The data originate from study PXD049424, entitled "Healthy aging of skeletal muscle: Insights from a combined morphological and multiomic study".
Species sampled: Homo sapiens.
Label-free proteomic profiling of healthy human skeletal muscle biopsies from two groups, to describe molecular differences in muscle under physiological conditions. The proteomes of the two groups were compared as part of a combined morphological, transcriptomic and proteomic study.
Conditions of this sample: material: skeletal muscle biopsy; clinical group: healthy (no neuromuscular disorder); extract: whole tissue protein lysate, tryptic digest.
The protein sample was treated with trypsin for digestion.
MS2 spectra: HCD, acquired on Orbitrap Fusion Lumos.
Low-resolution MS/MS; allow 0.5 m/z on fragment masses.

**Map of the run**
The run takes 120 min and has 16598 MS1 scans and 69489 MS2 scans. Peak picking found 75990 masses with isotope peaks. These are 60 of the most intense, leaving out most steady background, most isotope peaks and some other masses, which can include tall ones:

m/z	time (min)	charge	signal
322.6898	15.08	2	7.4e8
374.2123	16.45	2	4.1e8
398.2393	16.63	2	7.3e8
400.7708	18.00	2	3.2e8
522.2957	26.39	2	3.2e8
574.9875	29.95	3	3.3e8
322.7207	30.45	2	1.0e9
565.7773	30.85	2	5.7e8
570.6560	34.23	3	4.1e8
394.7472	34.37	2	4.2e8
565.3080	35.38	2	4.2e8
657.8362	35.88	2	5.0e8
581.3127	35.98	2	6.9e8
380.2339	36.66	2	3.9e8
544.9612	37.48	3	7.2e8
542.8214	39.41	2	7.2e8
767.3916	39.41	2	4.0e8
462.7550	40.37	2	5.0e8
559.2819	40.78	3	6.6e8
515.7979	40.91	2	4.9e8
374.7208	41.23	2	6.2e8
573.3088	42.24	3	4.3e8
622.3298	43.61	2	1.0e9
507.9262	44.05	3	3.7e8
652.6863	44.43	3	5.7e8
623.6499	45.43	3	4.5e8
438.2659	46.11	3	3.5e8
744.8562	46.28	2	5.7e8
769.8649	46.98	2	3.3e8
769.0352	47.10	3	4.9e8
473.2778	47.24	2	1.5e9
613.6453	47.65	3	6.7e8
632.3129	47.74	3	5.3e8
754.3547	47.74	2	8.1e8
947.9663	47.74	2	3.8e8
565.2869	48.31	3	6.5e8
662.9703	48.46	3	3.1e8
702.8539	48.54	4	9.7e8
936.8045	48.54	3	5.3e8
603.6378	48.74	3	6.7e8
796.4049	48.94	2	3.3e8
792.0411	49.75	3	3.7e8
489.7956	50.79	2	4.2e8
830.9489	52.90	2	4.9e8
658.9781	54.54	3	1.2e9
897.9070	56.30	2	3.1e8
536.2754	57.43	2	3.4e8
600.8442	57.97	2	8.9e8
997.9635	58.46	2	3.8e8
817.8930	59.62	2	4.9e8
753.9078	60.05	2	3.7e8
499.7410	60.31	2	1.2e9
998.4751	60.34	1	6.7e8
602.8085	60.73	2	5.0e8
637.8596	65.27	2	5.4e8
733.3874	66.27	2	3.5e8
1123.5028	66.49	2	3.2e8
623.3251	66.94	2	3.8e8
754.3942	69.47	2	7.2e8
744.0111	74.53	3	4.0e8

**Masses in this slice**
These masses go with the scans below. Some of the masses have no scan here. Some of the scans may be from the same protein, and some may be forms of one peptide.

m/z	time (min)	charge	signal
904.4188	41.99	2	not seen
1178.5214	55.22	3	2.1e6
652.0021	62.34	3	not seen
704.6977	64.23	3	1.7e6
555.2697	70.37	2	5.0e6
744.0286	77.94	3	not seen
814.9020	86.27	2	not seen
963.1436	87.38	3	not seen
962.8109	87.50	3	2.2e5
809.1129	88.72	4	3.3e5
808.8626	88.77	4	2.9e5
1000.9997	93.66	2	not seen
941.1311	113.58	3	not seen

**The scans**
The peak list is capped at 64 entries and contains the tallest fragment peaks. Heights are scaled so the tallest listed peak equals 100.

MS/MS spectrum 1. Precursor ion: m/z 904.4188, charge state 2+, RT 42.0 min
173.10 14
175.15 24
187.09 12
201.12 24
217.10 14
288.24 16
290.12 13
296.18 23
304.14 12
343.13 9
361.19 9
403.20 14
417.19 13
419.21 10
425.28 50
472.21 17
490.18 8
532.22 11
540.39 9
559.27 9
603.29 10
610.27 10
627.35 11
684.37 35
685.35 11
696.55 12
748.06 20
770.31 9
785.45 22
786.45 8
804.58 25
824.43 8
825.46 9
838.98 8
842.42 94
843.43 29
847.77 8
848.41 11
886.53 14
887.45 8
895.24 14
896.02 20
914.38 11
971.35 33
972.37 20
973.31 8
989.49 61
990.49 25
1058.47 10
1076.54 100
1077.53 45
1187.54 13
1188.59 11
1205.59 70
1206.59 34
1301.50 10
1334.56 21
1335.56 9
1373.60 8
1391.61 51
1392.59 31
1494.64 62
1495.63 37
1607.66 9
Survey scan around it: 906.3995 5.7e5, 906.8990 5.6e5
Top hit: LSLCGEESFGTGSDHIR
Probability correct: 99%
Identified fragments:
173.10: a2
175.15: y1
201.12: b2
288.24: y2
296.18: b3-H2O
417.19: b4
425.28: y3
540.39: y4
603.29: b6
610.27: y5-NH3
627.35: y5
684.37: y6
685.35: y6 13C
696.55: y13++
748.06: y14++
785.45: y7
786.45: y7 13C
804.58: y15++
824.43: y8-H2O
825.46: y8-NH3
842.42: y8
843.43: y8 13C
847.77: y16++
895.24: precursor-H2O++
989.49: y9
990.49: y9 13C
1058.47: y10-H2O
1076.54: y10
1077.53: y10 13C
1187.54: y11-H2O
1205.59: y11
1206.59: y11 13C
1334.56: y12
1335.56: y12 13C
1373.60: y13-H2O
1391.61: y13
1392.59: y13 13C
1494.64: y14
1495.63: y14 13C
1607.66: y15

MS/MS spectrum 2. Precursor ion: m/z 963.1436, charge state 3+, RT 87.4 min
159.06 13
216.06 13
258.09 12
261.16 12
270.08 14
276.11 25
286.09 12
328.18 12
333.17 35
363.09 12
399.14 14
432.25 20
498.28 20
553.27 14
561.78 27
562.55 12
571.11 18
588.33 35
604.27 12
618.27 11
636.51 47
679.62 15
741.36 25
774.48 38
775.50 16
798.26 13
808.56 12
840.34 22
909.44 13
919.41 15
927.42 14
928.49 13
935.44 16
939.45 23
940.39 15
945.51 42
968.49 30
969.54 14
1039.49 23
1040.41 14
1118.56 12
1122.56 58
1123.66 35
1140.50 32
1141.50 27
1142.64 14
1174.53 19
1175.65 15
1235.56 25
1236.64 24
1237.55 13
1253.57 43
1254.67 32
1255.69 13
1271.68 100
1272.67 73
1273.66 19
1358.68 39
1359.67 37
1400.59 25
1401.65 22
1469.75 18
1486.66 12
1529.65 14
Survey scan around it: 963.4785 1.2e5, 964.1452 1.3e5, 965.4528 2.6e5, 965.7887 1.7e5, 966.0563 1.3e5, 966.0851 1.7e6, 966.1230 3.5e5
Top hit: TSQTWHGGIATIFQSPGDEVWGVVWK as its M+1 isotope
Probability correct: 75%
Identified fragments:
159.06: Imm-W
333.17: y2
432.25: y3
571.11: b11++
588.33: y5
604.27: b5
636.51: y11++
741.36: b6
774.48: y6
775.50: y6 13C
798.26: b7
808.56: b15++ or y14-H2O++
968.49: b9
969.54: b9 13C
1039.49: b10
1040.41: b10 13C
1122.56: b11-H2O
1123.66: b11-H2O 13C
1140.50: b11
1141.50: b11 13C
1174.53: y10
1175.65: y10 13C
1235.56: b12-H2O or y22++
1253.57: b12
1254.67: b12 13C
1271.68: y11
1272.67: y11 13C
1358.68: y12
1359.67: y12 13C
1400.59: b13
1401.65: b13 13C
1486.66: y13

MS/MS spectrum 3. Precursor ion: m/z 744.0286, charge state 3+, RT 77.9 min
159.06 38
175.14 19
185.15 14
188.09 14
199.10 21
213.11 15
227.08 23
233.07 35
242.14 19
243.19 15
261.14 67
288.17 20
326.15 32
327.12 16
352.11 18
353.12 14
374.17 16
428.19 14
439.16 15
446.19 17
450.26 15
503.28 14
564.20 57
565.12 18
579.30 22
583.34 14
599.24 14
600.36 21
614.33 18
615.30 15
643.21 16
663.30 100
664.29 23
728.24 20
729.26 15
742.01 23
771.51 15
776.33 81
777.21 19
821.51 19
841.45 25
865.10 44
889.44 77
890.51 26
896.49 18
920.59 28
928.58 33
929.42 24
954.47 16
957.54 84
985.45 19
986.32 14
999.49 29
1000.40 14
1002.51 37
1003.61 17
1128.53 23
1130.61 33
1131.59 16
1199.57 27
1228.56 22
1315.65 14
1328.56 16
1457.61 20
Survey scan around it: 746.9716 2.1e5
Top hit: ASWTWGPEGQGAILLVNC(cam)DR
Probability correct: 99%
Identified fragments:
175.14: y1
428.19: b4-H2O
446.19: b4
450.26: y3
564.20: y4
565.12: y4 13C
579.30: b11++
663.30: y5
664.29: y5 13C
771.51: y14++
776.33: y6
777.21: y6 13C
889.44: y7
890.51: y7 13C
954.47: b9-H2O
1002.51: y8
1003.61: y8 13C
1130.61: y10
1131.59: y10 13C
1228.56: b12
1315.65: y12

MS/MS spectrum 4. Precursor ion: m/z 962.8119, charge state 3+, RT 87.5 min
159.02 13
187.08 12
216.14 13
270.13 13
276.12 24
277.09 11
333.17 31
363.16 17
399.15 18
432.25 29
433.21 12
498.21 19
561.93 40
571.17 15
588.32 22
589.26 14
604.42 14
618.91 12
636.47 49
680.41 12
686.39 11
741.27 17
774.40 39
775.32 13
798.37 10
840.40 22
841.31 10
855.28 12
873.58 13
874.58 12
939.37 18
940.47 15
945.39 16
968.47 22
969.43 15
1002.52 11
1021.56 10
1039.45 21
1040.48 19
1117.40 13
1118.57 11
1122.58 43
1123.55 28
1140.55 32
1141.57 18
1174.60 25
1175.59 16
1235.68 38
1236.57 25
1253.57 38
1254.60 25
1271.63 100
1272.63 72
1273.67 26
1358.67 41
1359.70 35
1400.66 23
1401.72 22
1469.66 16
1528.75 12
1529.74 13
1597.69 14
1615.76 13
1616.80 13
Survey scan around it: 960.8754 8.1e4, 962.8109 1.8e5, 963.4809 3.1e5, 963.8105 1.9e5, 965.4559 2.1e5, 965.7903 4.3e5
Top hit: TSQTWHGGIATIFQSPGDEVWGVVWK
Probability correct: 99%
Identified fragments:
159.02: Imm-W
333.17: y2
432.25: y3
588.32: y5
636.47: y11++
741.27: b6
774.40: y6
775.32: y6 13C
798.37: b7
855.28: b8
873.58: y7
968.47: b9
969.43: b9 13C
1002.52: y8
1021.56: b10-H2O
1039.45: b10
1122.58: b11-H2O
1140.55: b11
1141.57: b11 13C
1174.60: y10
1175.59: y10 13C
1253.57: b12
1271.63: y11
1272.63: y11 13C
1358.67: y12
1359.70: y12 13C
1400.66: b13
1401.72: b13 13C
1469.66: y13-NH3
1528.75: b14
1529.74: b14 13C
1615.76: b15
1616.80: b15 13C

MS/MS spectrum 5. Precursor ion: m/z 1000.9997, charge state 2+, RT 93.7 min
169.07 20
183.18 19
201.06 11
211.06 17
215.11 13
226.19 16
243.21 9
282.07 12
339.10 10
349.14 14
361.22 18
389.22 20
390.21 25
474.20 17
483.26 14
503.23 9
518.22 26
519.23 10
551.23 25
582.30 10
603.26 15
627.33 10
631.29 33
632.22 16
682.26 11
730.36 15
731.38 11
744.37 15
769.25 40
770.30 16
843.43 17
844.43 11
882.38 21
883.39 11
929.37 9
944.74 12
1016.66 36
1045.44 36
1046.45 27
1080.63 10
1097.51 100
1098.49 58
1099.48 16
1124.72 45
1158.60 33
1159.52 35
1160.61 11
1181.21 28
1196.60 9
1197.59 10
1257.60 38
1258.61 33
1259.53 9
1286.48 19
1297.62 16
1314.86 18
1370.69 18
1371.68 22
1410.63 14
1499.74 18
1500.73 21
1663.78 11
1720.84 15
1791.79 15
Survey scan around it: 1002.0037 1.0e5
Top hit: LPAGYEIVLYISMSDSDK
Probability correct: 99%
Identified fragments:
183.18: a2
211.06: b2
282.07: b3
339.10: b4
349.14: y3
474.20: a5
551.23: y5
603.26: a6
631.29: b6
632.22: b6 13C
682.26: y6
744.37: b7
769.25: y7
770.30: y7 13C
843.43: b8
844.43: b8 13C
882.38: y8
883.39: y8 13C
944.74: y17++
1045.44: y9
1046.45: y9 13C
1158.60: y10
1257.60: y11
1258.61: y11 13C
1370.69: y12
1499.74: y13

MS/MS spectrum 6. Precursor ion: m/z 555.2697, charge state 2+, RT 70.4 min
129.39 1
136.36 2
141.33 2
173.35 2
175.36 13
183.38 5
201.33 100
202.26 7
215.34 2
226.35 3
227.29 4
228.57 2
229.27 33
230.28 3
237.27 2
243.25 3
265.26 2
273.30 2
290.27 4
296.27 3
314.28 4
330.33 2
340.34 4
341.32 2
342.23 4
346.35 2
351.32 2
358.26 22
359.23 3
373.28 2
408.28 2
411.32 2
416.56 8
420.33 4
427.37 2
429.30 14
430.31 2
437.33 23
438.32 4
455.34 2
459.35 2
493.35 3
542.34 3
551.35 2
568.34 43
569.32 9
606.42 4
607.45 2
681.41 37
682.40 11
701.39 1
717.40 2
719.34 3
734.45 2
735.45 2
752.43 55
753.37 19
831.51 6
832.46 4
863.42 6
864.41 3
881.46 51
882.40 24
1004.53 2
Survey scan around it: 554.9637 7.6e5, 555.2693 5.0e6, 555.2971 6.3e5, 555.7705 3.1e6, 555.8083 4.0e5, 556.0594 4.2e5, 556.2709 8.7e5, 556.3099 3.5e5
Top hit: DLEALMFDR
Probability correct: 99%
Identified fragments:
175.36: y1
201.33: a2
229.27: b2
273.30: y2-NH3
290.27: y2
340.34: b3-H2O
358.26: b3
359.23: b3 13C
411.32: b4-H2O
420.33: y3-NH3
429.30: b4
430.31: b4 13C
437.33: y3
438.32: y3 13C
542.34: b5
568.34: y4
569.32: y4 13C
681.41: y5
682.40: y5 13C
734.45: y6-H2O
752.43: y6
753.37: y6 13C
863.42: y7-H2O
881.46: y7
882.40: y7 13C

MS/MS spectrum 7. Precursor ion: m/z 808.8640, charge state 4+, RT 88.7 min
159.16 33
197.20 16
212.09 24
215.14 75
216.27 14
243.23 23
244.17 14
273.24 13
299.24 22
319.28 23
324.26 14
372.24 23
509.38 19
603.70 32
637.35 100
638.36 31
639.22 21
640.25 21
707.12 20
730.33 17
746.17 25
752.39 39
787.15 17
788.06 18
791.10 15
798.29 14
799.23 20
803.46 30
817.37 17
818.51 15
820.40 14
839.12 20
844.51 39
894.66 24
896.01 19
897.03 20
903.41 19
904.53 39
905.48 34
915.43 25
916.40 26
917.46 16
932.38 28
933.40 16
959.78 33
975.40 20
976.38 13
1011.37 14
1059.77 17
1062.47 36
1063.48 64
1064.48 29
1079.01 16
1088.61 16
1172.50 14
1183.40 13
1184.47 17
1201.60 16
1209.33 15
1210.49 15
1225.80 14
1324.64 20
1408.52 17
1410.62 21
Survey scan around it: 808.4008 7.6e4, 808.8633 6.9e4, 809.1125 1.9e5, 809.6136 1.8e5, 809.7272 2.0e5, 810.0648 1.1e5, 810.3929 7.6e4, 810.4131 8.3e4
Top hit: ELFEFHFMQTDPNWSNFFYDPQQHK
Probability correct: 90%
Identified fragments:
159.16: Imm-W
215.14: a2
243.23: b2
319.28: y5++
372.24: b3-H2O
603.70: y14+++
637.35: y5
638.36: y5 13C
752.39: y6
799.23: y12++
803.46: b6
904.53: y14++
915.43: y7
932.38: b7-H2O
933.40: b7-H2O 13C
1062.47: y8
1063.48: b8-H2O
1064.48: b8-H2O 13C
1408.52: b11-NH3
1410.62: y11

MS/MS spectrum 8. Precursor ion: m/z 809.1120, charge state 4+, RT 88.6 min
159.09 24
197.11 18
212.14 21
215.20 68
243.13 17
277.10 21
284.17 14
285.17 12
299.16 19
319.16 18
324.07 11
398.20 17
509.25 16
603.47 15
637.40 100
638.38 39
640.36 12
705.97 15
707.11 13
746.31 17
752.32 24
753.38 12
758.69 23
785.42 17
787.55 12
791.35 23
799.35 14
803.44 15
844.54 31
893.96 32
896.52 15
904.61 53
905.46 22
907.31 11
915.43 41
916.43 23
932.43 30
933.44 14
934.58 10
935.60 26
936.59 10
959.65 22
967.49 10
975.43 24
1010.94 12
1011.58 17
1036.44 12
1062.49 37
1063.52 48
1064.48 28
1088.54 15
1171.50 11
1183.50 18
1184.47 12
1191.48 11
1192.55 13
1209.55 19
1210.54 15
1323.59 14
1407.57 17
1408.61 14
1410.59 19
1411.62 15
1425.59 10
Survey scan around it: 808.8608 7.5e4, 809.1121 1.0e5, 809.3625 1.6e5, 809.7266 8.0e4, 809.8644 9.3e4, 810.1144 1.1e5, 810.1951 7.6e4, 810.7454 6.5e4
Top hit: ELFEFHFMQTDPNWSNFFYDPQQHK as its M+1 isotope
Probability correct: 80%
Identified fragments:
159.09: Imm-W
215.20: a2
243.13: b2
284.17: y2
319.16: y5++
603.47: y14+++
637.40: y5
638.38: y5 13C
705.97: y11++
752.32: y6
753.38: y6 13C
785.42: b6-H2O
799.35: y12++
803.44: b6
904.61: y14++
915.43: y7
916.43: y7 13C
932.43: b7-H2O
933.44: b7-H2O 13C
1062.49: y8
1063.52: b8-H2O
1064.48: b8-H2O 13C
1191.48: b9-H2O or y9-H2O
1192.55: b9-NH3 or y9-NH3
1209.55: y9 or b9
1323.59: y10
1407.57: b11-H2O
1410.59: y11
1411.62: y11 13C
1425.59: b11

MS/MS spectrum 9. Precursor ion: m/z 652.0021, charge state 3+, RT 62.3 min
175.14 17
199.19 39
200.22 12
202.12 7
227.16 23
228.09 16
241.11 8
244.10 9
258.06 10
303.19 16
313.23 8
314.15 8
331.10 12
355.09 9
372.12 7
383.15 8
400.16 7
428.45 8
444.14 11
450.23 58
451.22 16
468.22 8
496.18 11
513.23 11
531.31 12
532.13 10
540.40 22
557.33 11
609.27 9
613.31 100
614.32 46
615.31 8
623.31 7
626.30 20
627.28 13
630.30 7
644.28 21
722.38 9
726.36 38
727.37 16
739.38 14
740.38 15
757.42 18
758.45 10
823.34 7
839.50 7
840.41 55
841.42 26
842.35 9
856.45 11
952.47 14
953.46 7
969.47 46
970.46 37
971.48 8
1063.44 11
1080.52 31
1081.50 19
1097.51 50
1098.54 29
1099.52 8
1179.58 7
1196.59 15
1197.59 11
Top hit: ILSNESLVQEN(deam)LYFQR
Probability correct: 70%
Could also be: ILSNESLVQ(deam)ENLYFQR - 15%; ILSNESLVQENLYFQR as its M+1 isotope - 5%
Identified fragments (first sequence):
175.14: y1
199.19: a2
227.16: b2
303.19: y2
400.16: a4
450.23: y3
451.22: y3 13C
557.33: b5
613.31: y4
614.32: y4 13C
626.30: b6-H2O
644.28: b6
726.36: y5
727.37: y5 13C
739.38: b7-H2O
740.38: b7-NH3
757.42: b7
758.45: b7 13C
823.34: y6-H2O
839.50: b8-NH3
841.42: y6
842.35: y6 13C
856.45: b8
952.47: y7-H2O
970.46: y7
971.48: y7 13C
1179.58: y9-H2O

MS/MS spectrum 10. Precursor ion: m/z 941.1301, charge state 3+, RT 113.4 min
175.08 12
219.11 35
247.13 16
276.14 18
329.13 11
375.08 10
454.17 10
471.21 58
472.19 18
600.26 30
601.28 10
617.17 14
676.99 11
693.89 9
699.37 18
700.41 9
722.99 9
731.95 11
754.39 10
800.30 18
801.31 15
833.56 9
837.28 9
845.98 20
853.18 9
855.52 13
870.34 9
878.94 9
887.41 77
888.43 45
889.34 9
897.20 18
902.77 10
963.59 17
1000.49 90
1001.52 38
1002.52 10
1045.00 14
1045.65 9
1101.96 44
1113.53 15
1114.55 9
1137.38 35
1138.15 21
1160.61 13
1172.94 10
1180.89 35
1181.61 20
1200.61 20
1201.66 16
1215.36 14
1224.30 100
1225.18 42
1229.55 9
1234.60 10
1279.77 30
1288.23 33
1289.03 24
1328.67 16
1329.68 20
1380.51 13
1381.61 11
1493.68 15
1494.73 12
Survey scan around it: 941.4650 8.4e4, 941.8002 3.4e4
Top hit: VFQSSANYAENFIQSIISTVEPAQR plus a sodium ion in place of a proton (+21.982 Da), site not determined
Probability correct: 90%
Identified fragments:
175.08: y1
219.11: a2
247.13: b2
375.08: b3
454.17: y4-NH3
471.21: y4
472.19: y4 13C
600.26: y5
601.28: y5 13C
699.37: y6
700.41: y6 13C
800.30: y7
845.98: b15-H2O++
870.34: y8-NH3
887.41: y8
888.43: y8 13C
1000.49: y9
1001.52: y9 13C
1045.00: y18++
1101.96: y19++
1113.53: y10
1114.55: y10 13C
1137.38: y20++
1180.89: y21++
1200.61: y11
1201.66: y11 13C
1224.30: y22++
1288.23: y23++
1328.67: y12
1380.51: b12
1381.61: b12 13C
1493.68: b13
1494.73: b13 13C

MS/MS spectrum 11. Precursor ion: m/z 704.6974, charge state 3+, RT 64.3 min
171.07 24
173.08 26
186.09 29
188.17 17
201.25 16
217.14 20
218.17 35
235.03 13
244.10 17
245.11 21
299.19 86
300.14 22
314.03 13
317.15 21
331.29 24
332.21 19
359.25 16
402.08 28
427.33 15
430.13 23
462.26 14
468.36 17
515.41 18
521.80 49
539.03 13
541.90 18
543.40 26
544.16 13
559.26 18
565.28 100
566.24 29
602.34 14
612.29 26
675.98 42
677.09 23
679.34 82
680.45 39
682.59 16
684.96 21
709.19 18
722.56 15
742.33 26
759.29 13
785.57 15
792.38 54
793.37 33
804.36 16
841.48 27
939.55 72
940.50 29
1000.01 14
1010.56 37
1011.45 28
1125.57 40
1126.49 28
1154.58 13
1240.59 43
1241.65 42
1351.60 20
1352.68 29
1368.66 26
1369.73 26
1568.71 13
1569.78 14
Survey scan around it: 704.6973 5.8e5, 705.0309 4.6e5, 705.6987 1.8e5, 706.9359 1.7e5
Top hit: LGQMLSIQ(deam)DDAFINPHLAK
Probability correct: 55%
Could also be: LGQMLSIQDDAFIN(deam)PHLAK - 25%
The fragments leave the site open.
Identified fragments (first sequence):
171.07: b2
218.17: y2
299.19: b3
331.29: y3
430.13: b4
468.36: y4
565.28: y5
566.24: y5 13C
602.34: a6
679.34: y6
680.45: y6 13C
742.33: y13++
785.57: y14++
792.38: y7
793.37: y7 13C
939.55: y8
940.50: y8 13C
1000.01: y18++
1010.56: y9
1011.45: y9 13C
1125.57: y10
1126.49: y10 13C
1240.59: y11
1241.65: y11 13C
1351.60: y12-H2O
1369.73: y12
1569.78: y14

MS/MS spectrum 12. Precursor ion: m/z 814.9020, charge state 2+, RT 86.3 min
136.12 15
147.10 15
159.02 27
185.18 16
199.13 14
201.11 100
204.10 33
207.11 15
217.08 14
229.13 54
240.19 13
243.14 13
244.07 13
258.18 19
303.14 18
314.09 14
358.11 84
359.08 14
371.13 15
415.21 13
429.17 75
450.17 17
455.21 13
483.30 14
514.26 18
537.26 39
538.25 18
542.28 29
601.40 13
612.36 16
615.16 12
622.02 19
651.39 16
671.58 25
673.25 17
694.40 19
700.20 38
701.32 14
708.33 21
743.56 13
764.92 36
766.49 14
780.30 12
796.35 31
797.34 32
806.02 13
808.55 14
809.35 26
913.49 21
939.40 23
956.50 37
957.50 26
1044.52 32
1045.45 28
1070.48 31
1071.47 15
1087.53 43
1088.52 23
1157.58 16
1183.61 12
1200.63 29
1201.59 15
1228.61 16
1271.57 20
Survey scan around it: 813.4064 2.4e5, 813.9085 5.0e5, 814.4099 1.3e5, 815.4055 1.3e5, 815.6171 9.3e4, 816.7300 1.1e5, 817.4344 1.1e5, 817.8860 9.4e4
Against scan 6, the neutral mass is about 519.26 Da heavier. Recurring here: that scan's b2, b3, b4 and b5. Shifted by that mass: scan 6's y1 to 694.40 (y6 here), y2 to 809.35 (y7 here), y3 to 956.50 (y8 here), y4 to 1087.53 (y9 here), y5 to 1200.63 (y10 here).
Top hit: DLEALMFDR(cit)SFVGK
Probability correct: 90%
Identified fragments:
147.10: y1
201.11: a2
204.10: y2
229.13: b2
303.14: y3
358.11: b3
359.08: b3 13C
429.17: b4
450.17: y4
514.26: a5
537.26: y5
538.25: y5 13C
542.28: b5
673.25: b6
694.40: y6
806.02: precursor-H2O++
809.35: y7
939.40: y8-NH3
956.50: y8
957.50: y8 13C
1070.48: y9-NH3
1071.47: y9-NH3 13C
1087.53: y9
1088.52: y9 13C
1183.61: y10-NH3
1200.63: y10
1201.59: y10 13C
1271.57: y11

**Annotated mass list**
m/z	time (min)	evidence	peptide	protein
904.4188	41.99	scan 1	LSLCGEESFGTGSDHIR	PGM1
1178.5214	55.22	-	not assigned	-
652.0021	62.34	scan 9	ILSNESLVQEN(deam)LYFQR (modification uncertain)	PADI2
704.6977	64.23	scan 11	LGQMLSIQ(deam)DDAFINPHLAK (uncertain)	COQ8A, if the peptide is right
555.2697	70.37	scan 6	DLEALMFDR	PGM1
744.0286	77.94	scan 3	ASWTWGPEGQGAILLVNC(cam)DR	PADI2
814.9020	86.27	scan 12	DLEALMFDR(cit)SFVGK	PGM1
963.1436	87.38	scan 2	TSQTWHGGIATIFQSPGDEVWGVVWK as its M+1 isotope (uncertain)	GGCT, if the peptide is right
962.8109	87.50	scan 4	TSQTWHGGIATIFQSPGDEVWGVVWK	GGCT
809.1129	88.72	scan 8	ELFEFHFMQTDPNWSNFFYDPQQHK as its M+1 isotope (uncertain)	COQ8A, if the peptide is right
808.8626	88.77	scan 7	ELFEFHFMQTDPNWSNFFYDPQQHK	COQ8A
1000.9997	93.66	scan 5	LPAGYEIVLYISMSDSDK	PADI2
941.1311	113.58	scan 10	VFQSSANYAENFIQSIISTVEPAQR, carrying a sodium ion in place of a proton (+21.982 Da) at an undetermined site	PGM1

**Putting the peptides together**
- Scans 1, 6, 10 and 12: 4 peptides of Phosphoglucomutase-1 (PGM1, P36871). These scans cover residues 28-52, 371-387 and 444-457 of its 562 residues.
- Scans 3, 5 and 9: 3 peptides of Protein-arginine deiminase type-2 (PADI2, Q9Y2J8). These scans cover residues 138-157, 194-211 and 531-546 of its 665 residues.